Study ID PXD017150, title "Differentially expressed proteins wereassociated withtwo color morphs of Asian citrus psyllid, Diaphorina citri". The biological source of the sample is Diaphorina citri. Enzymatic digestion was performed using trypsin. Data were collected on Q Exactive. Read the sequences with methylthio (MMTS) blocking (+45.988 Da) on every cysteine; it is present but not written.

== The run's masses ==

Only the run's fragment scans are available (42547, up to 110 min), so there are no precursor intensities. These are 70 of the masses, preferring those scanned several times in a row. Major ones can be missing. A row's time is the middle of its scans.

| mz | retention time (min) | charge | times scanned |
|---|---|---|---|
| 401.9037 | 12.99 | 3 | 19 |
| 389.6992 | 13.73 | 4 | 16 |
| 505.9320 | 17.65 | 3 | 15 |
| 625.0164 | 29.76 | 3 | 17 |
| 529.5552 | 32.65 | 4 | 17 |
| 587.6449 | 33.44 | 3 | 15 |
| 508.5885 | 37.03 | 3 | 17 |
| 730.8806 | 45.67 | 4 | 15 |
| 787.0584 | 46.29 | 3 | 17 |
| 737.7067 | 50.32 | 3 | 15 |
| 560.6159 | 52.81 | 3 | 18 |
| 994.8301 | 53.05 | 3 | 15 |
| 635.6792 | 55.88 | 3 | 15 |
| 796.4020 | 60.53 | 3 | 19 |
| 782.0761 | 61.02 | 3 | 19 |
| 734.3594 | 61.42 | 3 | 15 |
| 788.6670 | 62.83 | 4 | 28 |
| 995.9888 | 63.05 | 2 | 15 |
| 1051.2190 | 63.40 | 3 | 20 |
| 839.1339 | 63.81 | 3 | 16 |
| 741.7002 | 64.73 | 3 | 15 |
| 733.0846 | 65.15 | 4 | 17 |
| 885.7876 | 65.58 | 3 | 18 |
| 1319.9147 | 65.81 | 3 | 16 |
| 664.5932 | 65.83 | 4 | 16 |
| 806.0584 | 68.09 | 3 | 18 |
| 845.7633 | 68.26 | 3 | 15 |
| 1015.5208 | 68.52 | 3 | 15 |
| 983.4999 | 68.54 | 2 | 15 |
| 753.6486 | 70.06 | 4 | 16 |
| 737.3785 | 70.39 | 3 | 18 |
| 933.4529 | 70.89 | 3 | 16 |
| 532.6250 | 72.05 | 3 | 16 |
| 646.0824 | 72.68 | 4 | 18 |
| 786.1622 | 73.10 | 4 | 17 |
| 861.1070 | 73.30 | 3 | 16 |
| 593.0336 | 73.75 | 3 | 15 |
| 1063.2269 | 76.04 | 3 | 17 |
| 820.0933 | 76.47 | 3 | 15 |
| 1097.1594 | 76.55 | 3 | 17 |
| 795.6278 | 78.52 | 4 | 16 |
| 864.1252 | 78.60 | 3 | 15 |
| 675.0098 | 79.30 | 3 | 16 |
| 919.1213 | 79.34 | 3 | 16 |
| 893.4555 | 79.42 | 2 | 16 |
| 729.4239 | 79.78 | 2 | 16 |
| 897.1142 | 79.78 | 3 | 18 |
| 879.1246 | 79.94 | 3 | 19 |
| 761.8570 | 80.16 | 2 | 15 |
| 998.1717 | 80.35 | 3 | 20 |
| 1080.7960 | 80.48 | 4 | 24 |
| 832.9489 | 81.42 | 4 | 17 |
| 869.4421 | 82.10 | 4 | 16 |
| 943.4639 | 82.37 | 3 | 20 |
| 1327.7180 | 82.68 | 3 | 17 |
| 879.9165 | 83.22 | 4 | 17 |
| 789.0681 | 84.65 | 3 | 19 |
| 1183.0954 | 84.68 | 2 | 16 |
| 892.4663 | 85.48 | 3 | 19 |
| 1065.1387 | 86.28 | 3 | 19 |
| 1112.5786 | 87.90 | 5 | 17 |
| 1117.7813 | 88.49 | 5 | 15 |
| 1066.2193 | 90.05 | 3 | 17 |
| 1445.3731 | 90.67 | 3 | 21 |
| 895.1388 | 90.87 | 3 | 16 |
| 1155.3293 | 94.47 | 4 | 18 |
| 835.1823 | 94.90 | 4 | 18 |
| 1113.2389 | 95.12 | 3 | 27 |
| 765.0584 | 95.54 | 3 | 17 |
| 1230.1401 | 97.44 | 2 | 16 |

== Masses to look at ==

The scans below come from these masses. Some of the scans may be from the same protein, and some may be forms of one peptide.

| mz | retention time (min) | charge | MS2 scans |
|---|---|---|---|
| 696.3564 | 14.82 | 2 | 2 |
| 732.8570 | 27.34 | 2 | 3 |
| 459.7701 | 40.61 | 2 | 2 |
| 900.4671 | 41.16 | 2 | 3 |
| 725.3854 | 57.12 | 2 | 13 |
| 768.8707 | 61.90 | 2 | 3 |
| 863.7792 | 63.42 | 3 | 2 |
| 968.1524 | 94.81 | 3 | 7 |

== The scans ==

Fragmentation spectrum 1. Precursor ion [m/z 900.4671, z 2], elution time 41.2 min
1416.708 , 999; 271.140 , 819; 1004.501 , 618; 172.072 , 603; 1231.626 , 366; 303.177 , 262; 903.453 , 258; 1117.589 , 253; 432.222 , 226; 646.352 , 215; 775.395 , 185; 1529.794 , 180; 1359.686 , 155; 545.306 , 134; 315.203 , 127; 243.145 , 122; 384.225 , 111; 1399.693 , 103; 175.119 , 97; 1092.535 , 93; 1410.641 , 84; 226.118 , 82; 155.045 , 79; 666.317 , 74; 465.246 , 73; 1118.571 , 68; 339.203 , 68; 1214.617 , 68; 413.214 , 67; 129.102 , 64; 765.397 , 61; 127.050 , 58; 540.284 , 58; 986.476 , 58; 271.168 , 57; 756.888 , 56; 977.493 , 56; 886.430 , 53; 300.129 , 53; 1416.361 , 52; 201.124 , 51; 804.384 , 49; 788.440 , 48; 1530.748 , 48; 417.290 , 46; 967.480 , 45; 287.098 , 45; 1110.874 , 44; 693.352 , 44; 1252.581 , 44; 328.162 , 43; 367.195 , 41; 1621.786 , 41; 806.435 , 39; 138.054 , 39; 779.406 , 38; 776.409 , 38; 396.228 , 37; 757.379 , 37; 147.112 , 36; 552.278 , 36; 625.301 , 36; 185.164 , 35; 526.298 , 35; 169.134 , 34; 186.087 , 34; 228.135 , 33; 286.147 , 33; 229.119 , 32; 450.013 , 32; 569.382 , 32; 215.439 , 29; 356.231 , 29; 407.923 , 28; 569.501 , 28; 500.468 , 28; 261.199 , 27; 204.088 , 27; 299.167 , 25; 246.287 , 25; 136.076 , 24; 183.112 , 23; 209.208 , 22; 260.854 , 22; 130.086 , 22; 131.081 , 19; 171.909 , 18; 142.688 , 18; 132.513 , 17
Best hit: GNVIGQNLTQETLEQR
How sure: confident
Fragment matches: 175.119 [y1], 303.177 [y2], 432.222 [y3], 545.306 [y4], 646.352 [y5], 775.395 [y6], 903.453 [y7], 1004.501 [y8], 1117.589 [y9], 1231.626 [y10], 1359.686 [y11], 1416.708 [y12], 1529.794 [y13], 765.397 [y13^2], 172.072 [b2], 271.140 [b3], 384.225 [b4], 757.379 [y6-H2O], 886.430 [y7-NH3], 1399.693 [y12-NH3], 756.888 [y13-NH3^2], 155.045 [b2-NH3], 367.195 [b4-NH3], 552.278 [b6-NH3], 666.317 [b7-NH3], 779.406 [b8-NH3], 243.145 [a3], 356.231 [a4], 186.087 [GQ internal], 228.135 [NL internal], 300.129 [GQN internal], 413.214 [IGQN internal]

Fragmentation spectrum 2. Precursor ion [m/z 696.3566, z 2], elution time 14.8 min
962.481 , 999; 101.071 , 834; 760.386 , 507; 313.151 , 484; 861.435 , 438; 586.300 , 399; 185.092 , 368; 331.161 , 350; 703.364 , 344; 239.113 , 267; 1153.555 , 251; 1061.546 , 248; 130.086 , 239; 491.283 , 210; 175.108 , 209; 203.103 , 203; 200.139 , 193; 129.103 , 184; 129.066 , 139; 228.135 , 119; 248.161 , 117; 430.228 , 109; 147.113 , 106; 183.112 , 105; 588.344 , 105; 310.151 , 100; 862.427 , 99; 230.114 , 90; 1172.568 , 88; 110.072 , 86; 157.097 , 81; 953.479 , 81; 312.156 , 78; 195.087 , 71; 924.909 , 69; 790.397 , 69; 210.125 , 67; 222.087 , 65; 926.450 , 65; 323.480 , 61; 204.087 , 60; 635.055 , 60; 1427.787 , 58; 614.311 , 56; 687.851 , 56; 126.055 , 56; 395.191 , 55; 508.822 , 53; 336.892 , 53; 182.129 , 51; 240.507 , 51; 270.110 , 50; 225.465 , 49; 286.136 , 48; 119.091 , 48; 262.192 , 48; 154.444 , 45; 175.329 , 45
Best hit: TTQVTTGPDGSVTK
How sure: confident
Fragment matches: 147.113 [y1], 248.161 [y2], 491.283 [y5], 703.364 [y7], 760.386 [y8], 861.435 [y9], 962.481 [y10], 1061.546 [y11], 203.103 [b2], 331.161 [b3], 430.228 [b4], 129.103 [y1-H2O], 130.086 [y1-NH3], 586.300 [y12-H2O^2], 185.092 [b2-H2O], 313.151 [b3-H2O], 614.311 [b6-H2O], 175.108 [a2], 200.139 [QV-CO internal], 228.135 [QV internal], 230.114 [TQ internal], 270.110 [GPD internal], 101.071 [immonium Q]

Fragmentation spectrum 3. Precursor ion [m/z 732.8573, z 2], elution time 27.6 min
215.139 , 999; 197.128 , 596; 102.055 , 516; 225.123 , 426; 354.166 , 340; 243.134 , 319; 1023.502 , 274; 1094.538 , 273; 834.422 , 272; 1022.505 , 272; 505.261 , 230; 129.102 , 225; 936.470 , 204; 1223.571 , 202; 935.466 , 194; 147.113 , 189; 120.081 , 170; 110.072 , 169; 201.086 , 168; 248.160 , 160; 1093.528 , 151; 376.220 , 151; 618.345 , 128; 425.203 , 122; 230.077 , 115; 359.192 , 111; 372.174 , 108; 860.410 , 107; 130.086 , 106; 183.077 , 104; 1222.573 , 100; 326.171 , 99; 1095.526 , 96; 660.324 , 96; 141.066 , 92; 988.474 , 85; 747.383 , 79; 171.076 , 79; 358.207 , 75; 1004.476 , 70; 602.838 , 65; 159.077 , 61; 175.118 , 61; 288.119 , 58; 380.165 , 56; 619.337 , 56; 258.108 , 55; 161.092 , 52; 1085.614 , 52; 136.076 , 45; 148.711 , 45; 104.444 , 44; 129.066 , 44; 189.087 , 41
Best hit: ELEASTSELEQTK
How sure: confident
Fragment matches: 147.113 [y1], 248.160 [y2], 376.220 [y3], 505.261 [y4], 618.345 [y5], 747.383 [y6], 834.422 [y7], 935.466 [y8], 1022.505 [y9], 1093.528 [y10], 1222.573 [y11], 243.134 [b2], 372.174 [b3], 129.102 [y1-H2O], 130.086 [y1-NH3], 358.207 [y3-H2O], 359.192 [y3-NH3], 1004.476 [y9-H2O], 225.123 [b2-H2O], 354.166 [b3-H2O], 425.203 [b4-H2O], 102.055 [a1], 215.139 [a2], 141.066 [AS-H2O internal], 159.077 [AS internal], 161.092 [ST-CO internal], 171.076 [ST-H2O internal], 183.077 [EA-H2O internal], 189.087 [ST internal], 201.086 [EA internal], 258.108 [EQ internal], 288.119 [EAS internal], 936.470 [y8 isotope], 1023.502 [y9 isotope]

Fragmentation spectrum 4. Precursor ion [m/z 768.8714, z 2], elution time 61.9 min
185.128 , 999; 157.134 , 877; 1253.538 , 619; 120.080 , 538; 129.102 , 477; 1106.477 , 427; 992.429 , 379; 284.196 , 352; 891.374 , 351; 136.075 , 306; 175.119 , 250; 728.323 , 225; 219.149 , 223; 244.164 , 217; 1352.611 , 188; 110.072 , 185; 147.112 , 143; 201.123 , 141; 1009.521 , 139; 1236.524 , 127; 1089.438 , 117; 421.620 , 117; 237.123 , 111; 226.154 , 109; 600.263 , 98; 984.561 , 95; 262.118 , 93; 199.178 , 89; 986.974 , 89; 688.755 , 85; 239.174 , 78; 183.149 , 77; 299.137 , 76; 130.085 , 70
Best hit: AIVFNTYQCYLR
How sure: confident
Fragment matches: 175.119 [y1], 600.263 [y4], 728.323 [y5], 891.374 [y6], 992.429 [y7], 1106.477 [y8], 1253.538 [y9], 1352.611 [y10], 185.128 [b2], 284.196 [b3], 1089.438 [y8-NH3], 1236.524 [y9-NH3], 157.134 [a2], 262.118 [FN internal], 120.080 [immonium F], 136.075 [immonium Y]

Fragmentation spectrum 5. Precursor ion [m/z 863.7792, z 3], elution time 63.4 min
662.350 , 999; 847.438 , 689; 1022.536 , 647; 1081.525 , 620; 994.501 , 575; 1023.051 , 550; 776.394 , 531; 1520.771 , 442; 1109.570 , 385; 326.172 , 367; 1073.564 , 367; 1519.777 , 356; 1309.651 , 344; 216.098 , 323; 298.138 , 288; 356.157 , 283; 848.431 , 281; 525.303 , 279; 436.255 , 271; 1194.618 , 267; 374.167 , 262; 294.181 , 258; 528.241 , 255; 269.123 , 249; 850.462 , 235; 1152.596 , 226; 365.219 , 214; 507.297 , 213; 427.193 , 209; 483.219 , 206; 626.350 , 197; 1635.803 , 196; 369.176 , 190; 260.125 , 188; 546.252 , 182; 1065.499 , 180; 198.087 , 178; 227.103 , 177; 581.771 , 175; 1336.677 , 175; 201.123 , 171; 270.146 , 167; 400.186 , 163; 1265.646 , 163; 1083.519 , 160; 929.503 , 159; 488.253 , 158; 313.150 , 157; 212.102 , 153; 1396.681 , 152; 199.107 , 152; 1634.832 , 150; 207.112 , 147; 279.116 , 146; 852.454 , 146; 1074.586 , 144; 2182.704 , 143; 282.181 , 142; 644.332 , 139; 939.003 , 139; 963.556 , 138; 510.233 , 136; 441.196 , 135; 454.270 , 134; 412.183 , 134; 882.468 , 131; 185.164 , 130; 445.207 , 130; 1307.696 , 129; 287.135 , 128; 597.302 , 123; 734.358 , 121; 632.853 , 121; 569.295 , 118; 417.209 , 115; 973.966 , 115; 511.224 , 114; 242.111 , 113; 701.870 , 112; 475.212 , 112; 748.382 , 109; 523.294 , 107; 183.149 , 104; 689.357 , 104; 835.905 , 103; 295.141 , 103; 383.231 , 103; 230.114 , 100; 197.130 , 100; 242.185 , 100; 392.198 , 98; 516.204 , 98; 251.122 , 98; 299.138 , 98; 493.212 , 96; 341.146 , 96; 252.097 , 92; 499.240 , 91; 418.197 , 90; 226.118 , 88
Best hit: ASQSATPAIKDPLDLSFANPEAAFK
How sure: confident
Fragment matches: 294.181 [y2], 365.219 [y3], 436.255 [y4], 662.350 [y6], 776.394 [y7], 847.438 [y8], 994.501 [y9], 1081.525 [y10], 1194.618 [y11], 1309.651 [y12], 1519.777 [y14], 1022.536 [y19^2], 287.135 [b3], 374.167 [b4], 445.207 [b5], 546.252 [b6], 269.123 [b3-H2O], 356.157 [b4-H2O], 427.193 [b5-H2O], 528.241 [b6-H2O], 689.357 [b14-H2O^2], 417.209 [a5], 260.125 [SAT internal], 270.146 [ATP internal], 282.181 [PAI internal], 298.138 [PEA internal], 326.172 [DPL internal], 341.146 [NPE internal], 369.176 [PEAA internal], 383.231 [TPAI internal], 412.183 [ANPE internal], 441.196 [DPLD internal], 525.303 [PAIKD internal], 1520.771 [y14 isotope]

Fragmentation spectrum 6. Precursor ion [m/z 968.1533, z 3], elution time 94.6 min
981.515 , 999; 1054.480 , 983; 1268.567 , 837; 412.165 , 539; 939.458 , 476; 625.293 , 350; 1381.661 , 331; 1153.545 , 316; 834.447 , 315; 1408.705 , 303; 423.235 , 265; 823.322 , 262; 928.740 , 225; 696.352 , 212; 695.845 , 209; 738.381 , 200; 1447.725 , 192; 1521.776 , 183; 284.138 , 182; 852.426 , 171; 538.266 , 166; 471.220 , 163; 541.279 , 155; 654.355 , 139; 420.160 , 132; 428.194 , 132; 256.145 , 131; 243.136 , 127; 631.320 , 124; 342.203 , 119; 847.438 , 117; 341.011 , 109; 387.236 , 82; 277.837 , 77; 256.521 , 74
Best hit: DAQGVIHLFPWSGLLDVDSNLSDTFR
How sure: confident
Fragment matches: 423.235 [y3], 538.266 [y4], 625.293 [y5], 738.381 [y6], 852.426 [y7], 939.458 [y8], 1054.480 [y9], 1153.545 [y10], 1268.567 [y11], 1381.661 [y12], 471.220 [b5], 834.447 [b8], 981.515 [b9], 1408.705 [b13], 1521.776 [b14], 695.845 [b13-H2O^2], 696.352 [b13-NH3^2], 256.145 [PW-CO internal], 284.138 [PW internal], 342.203 [LLD internal], 428.194 [PWSG internal], 541.279 [PWSGL internal]

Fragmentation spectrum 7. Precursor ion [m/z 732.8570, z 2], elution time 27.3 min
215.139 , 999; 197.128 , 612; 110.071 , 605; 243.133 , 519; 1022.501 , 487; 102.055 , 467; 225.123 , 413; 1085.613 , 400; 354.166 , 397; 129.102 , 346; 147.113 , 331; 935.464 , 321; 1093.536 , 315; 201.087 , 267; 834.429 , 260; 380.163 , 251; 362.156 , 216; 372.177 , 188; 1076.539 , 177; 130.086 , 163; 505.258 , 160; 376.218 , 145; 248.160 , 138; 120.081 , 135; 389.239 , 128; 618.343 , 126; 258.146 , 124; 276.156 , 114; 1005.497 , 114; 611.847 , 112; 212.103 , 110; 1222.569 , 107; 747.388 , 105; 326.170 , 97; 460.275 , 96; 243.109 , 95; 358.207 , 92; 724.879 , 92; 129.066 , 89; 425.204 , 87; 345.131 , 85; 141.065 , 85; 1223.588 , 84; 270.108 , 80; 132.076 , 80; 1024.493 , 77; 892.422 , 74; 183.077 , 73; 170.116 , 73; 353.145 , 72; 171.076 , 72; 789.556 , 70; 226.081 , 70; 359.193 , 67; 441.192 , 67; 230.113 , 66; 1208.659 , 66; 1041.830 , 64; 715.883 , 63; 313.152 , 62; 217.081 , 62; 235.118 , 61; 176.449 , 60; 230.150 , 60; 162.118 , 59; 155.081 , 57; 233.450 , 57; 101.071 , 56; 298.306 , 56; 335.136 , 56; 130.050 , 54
The same precursor as scan 3 and at about the same time. Recurring here: that scan's y4, y5, y6, y7, y8, y9, y10 and y11.
Best hit: ELEASTSELEQTK
How sure: confident
Fragment matches: 147.113 [y1], 248.160 [y2], 376.218 [y3], 505.258 [y4], 618.343 [y5], 747.388 [y6], 834.429 [y7], 935.464 [y8], 1022.501 [y9], 1093.536 [y10], 1222.569 [y11], 243.133 [b2], 372.177 [b3], 129.102 [y1-H2O], 130.086 [y1-NH3], 230.150 [y2-H2O], 358.207 [y3-H2O], 359.193 [y3-NH3], 225.123 [b2-H2O], 354.166 [b3-H2O], 425.204 [b4-H2O], 102.055 [a1], 215.139 [a2], 183.077 [EA-H2O internal], 201.087 [EA internal], 212.103 [QT-H2O internal], 217.081 [SE internal], 230.113 [QT internal], 101.071 [immonium Q]
Probably co-isolated: NQHPNTSLLAIEK [z=2] - 243.109 [b2], 276.156 [y2], 389.239 [y3], 460.275 [y4], 892.422 [b8], 1076.539 [b10], 1085.613 [y10]

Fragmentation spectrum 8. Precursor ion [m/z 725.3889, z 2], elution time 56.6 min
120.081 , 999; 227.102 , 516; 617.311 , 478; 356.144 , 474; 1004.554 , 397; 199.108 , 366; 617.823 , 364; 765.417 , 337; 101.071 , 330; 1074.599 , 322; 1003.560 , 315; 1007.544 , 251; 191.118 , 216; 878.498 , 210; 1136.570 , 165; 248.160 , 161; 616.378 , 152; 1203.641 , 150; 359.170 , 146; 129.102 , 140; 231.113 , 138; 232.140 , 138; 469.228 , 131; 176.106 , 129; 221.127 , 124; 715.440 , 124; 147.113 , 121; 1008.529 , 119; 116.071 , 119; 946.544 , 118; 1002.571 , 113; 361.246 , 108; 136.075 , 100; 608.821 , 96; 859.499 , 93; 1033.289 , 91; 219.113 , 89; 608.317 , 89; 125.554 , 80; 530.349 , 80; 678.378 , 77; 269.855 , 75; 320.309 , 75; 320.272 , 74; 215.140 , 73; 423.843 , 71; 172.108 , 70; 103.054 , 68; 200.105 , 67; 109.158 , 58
Best hit: unidentified

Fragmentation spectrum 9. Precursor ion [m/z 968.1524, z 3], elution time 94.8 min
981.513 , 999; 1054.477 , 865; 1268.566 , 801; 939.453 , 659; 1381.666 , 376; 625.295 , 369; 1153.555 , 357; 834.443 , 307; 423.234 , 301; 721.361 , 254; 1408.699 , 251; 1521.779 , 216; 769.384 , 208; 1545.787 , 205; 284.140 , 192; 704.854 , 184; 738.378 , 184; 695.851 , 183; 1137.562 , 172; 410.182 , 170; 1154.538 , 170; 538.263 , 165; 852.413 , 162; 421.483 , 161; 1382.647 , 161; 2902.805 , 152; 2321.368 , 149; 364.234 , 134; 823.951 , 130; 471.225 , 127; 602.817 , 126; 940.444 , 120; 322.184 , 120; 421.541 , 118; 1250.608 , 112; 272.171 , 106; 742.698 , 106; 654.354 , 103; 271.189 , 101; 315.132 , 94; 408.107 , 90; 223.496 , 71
Same precursor as scan 6 and at about the same time. Shared peaks include scan 6's y5, y6, y7, y8, y9, y10, y11 and y12.
Best hit: DAQGVIHLFPWSGLLDVDSNLSDTFR
How sure: confident
Fragment matches: 322.184 [y2], 423.234 [y3], 538.263 [y4], 625.295 [y5], 738.378 [y6], 852.413 [y7], 939.453 [y8], 1054.477 [y9], 1153.555 [y10], 1268.566 [y11], 1381.666 [y12], 315.132 [b3], 471.225 [b5], 721.361 [b7], 834.443 [b8], 981.513 [b9], 1408.699 [b13], 704.854 [b13^2], 1521.779 [b14], 695.851 [b13-H2O^2], 284.140 [PW internal], 364.234 [IHL internal]

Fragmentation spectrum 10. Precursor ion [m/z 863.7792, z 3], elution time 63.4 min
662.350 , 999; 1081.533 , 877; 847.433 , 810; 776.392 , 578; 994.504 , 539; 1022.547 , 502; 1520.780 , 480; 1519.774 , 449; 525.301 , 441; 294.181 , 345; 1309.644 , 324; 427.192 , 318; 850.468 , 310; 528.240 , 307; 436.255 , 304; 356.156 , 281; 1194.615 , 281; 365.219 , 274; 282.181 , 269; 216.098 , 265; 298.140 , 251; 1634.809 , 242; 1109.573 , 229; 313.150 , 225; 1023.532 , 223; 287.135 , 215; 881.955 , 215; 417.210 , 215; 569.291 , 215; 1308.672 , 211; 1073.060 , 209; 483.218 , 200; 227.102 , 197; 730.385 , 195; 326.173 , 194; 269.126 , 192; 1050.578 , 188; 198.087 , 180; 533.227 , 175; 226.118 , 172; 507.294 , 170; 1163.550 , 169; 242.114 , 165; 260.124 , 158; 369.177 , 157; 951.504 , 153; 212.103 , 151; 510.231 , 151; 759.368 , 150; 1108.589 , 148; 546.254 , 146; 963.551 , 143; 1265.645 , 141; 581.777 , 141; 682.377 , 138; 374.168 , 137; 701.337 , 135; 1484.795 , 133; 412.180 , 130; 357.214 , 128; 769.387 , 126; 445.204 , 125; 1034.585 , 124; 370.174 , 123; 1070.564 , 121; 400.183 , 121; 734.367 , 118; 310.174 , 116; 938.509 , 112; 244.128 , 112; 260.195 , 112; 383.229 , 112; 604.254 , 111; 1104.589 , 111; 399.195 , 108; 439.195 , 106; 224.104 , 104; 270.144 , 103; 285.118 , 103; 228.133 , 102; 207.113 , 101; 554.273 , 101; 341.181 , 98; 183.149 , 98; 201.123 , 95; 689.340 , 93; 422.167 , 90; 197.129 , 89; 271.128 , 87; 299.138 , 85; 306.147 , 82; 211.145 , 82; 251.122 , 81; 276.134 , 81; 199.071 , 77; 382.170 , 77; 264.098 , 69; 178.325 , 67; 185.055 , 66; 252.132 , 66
The same precursor as scan 5 and at about the same time. Recurring here: that scan's y7, y8, y9, y10, y11, y12, y14 and y19^2.
Best hit: ASQSATPAIKDPLDLSFANPEAAFK
How sure: confident
Fragment matches: 294.181 [y2], 365.219 [y3], 436.255 [y4], 662.350 [y6], 776.392 [y7], 847.433 [y8], 994.504 [y9], 1081.533 [y10], 1194.615 [y11], 1309.644 [y12], 1519.774 [y14], 1634.809 [y15], 881.955 [y16^2], 938.509 [y17^2], 1022.547 [y19^2], 1073.060 [y20^2], 1108.589 [y21^2], 287.135 [b3], 374.168 [b4], 445.204 [b5], 546.254 [b6], 1070.564 [b11], 759.368 [y7-NH3], 269.126 [b3-H2O], 356.156 [b4-H2O], 427.192 [b5-H2O], 528.240 [b6-H2O], 417.210 [a5], 183.149 [PL-CO internal], 198.087 [SQ-H2O internal], 201.123 [LS internal], 211.145 [PL internal], 212.103 [NP internal], 216.098 [SQ internal], 227.102 [PE internal], 242.114 [SAT-H2O internal], 244.128 [KD internal], 260.124 [SAT internal], 270.144 [ATP internal], 282.181 [PAI internal], 298.140 [PEA internal], 306.147 [SFA internal], 326.173 [DPL internal], 341.181 [KDP internal], 357.214 [IKD internal], 369.177 [PEAA internal], 383.229 [TPAI internal], 525.301 [PAIKD internal], 1520.780 [y14 isotope]

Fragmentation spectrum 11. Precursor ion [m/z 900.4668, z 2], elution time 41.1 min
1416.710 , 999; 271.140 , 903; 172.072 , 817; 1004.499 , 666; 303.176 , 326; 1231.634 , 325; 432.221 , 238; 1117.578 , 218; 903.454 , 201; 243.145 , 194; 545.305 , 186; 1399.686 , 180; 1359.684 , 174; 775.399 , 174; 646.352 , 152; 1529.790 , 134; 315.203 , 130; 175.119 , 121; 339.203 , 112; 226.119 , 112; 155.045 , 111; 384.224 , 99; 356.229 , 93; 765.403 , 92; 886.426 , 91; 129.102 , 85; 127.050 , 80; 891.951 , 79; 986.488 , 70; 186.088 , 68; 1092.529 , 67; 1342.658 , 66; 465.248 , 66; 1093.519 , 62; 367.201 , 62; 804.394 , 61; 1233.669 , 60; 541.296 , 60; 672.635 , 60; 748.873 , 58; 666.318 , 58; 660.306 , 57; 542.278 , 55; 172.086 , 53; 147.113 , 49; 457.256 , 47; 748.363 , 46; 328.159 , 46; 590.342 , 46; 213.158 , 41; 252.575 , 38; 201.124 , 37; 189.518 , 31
Same precursor as scan 1 and at about the same time. The peaks in common include scan 1's y7, y8, y9, y10, y11, y12, y13 and y13^2.
Best hit: GNVIGQNLTQETLEQR
How sure: confident
Fragment matches: 175.119 [y1], 303.176 [y2], 432.221 [y3], 545.305 [y4], 646.352 [y5], 775.399 [y6], 903.454 [y7], 1004.499 [y8], 1117.578 [y9], 1231.634 [y10], 1359.684 [y11], 1416.710 [y12], 1529.790 [y13], 765.403 [y13^2], 172.072 [b2], 271.140 [b3], 384.224 [b4], 886.426 [y7-NH3], 986.488 [y8-H2O], 1342.658 [y11-NH3], 1399.686 [y12-NH3], 155.045 [b2-NH3], 367.201 [b4-NH3], 666.318 [b7-NH3], 243.145 [a3], 356.229 [a4], 891.951 [parent-NH3^2], 186.088 [GQ internal], 213.158 [VI internal]

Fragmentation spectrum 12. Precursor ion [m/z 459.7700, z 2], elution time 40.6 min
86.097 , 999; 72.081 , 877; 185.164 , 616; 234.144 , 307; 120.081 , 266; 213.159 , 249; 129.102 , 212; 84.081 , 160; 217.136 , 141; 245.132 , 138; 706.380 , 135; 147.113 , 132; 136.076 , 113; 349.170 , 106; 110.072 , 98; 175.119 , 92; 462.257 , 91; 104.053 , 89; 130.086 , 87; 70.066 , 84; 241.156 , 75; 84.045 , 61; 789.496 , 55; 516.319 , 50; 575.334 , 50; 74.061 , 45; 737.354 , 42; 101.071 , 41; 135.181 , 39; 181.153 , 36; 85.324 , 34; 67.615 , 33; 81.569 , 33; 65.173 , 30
Best hit: VLMILDSK
How sure: confident
Fragment matches: 147.113 [y1], 234.144 [y2], 349.170 [y3], 462.257 [y4], 575.334 [y5], 706.380 [y6], 213.159 [b2], 129.102 [y1-H2O], 130.086 [y1-NH3], 185.164 [a2], 217.136 [LM-CO internal], 245.132 [LM internal], 72.081 [immonium V], 84.081 [immonium K-NH3], 86.097 [immonium L/I], 104.053 [immonium M]

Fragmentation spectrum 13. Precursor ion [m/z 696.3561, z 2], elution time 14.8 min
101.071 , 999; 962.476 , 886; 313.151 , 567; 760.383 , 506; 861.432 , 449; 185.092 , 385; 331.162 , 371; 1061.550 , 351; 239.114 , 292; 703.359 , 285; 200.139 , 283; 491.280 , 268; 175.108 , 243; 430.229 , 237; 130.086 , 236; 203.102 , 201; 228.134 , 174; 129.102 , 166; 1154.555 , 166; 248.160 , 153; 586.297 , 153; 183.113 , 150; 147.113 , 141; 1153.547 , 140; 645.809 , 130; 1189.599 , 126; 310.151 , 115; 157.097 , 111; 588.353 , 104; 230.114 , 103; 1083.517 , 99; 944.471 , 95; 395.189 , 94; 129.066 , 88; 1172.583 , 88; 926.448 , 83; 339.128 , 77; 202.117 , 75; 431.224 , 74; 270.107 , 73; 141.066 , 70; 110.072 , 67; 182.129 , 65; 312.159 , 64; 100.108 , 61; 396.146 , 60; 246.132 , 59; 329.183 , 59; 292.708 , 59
The same precursor as scan 2 and at about the same time. Shared peaks include scan 2's y1, y2, y5, y7, y8, y9, y10 and y11.
Best hit: TTQVTTGPDGSVTK
How sure: confident
Fragment matches: 147.113 [y1], 248.160 [y2], 491.280 [y5], 703.359 [y7], 760.383 [y8], 861.432 [y9], 431.224 [y9^2], 962.476 [y10], 1061.550 [y11], 1189.599 [y12], 203.102 [b2], 331.162 [b3], 430.229 [b4], 129.102 [y1-H2O], 130.086 [y1-NH3], 944.471 [y10-H2O], 1172.583 [y12-NH3], 586.297 [y12-H2O^2], 185.092 [b2-H2O], 313.151 [b3-H2O], 175.108 [a2], 200.139 [QV-CO internal], 202.117 [TQ-CO internal], 228.134 [QV internal], 230.114 [TQ internal], 270.107 [GPD internal], 329.183 [TQV internal], 101.071 [immonium Q]

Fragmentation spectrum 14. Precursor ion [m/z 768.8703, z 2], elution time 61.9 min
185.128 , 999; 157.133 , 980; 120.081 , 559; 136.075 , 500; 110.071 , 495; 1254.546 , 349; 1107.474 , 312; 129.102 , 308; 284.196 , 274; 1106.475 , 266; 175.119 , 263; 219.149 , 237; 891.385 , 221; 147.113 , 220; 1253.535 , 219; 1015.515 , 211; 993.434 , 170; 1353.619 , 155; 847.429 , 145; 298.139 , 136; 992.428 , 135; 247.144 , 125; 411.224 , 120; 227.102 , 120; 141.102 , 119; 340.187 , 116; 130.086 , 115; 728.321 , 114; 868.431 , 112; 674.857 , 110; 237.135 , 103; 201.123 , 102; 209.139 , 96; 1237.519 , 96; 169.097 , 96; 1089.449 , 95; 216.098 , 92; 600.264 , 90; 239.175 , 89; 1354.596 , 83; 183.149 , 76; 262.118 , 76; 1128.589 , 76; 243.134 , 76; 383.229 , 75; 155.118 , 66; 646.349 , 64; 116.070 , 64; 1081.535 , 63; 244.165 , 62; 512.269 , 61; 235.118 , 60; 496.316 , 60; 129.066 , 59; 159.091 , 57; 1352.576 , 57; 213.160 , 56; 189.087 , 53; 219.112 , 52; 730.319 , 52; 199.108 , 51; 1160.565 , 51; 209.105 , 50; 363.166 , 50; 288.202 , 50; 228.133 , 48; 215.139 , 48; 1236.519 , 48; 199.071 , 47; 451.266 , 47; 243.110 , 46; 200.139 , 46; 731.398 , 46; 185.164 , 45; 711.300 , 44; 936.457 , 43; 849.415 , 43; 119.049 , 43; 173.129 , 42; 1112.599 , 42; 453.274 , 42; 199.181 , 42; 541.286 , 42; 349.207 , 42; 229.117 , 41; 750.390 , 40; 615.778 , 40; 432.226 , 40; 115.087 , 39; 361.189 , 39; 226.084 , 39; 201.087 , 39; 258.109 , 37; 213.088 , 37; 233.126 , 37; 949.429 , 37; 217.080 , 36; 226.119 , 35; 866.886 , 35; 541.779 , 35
The same precursor as scan 4 and at about the same time. The peaks in common include scan 4's b3, y1, y4, y5, y6, y7, y8 and y9.
Best hit: AIVFNTYQCYLR
How sure: confident
Fragment matches: 175.119 [y1], 288.202 [y2], 451.266 [y3], 600.264 [y4], 728.321 [y5], 891.385 [y6], 992.428 [y7], 1106.475 [y8], 1253.535 [y9], 185.128 [b2], 284.196 [b3], 646.349 [b6], 711.300 [y5-NH3], 1089.449 [y8-NH3], 1236.519 [y9-NH3], 157.133 [a2], 185.164 [IV-CO internal], 213.160 [IV internal], 216.098 [NT internal], 219.149 [VF-CO internal], 247.144 [VF internal], 262.118 [FN internal], 361.189 [VFN internal], 363.166 [FNT internal], 120.081 [immonium F], 136.075 [immonium Y], 1107.474 [y8 isotope]

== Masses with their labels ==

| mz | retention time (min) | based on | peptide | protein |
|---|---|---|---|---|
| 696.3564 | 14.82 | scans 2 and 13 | TTQVTTGPDGSVTK | Uncharacterized protein LOC103506617 (A0A1S3CWK8) |
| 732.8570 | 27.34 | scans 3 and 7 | ELEASTSELEQTK | Proline dehydrogenase (A0A3Q0J7U8) |
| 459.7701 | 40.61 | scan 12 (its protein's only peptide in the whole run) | VLMILDSK | SH3 domain-binding glutamic acid-rich protein homolog isoform X1 (A0A1S3CWU1) (rests on one peptide) |
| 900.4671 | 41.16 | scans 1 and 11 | GNVIGQNLTQETLEQR | Proline dehydrogenase (A0A3Q0J7U8) |
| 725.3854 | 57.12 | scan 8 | unknown | - |
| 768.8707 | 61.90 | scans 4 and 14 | AIVFNTYQCYLR | Proline dehydrogenase (A0A3Q0J7U8) |
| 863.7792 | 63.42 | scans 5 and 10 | ASQSATPAIKDPLDLSFANPEAAFK | Proline dehydrogenase (A0A3Q0J7U8) |
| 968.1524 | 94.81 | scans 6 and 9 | DAQGVIHLFPWSGLLDVDSNLSDTFR | Proline dehydrogenase (A0A3Q0J7U8) |

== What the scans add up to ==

- Scans 1, 3, 4, 5, 6, 7, 9, 10, 11 and 14: 5 peptides of Proline dehydrogenase (LOC103516289, A0A3Q0J7U8). These scans cover residues 60-84, 180-192, 263-278, 297-322 and 396-407 of its 603 residues.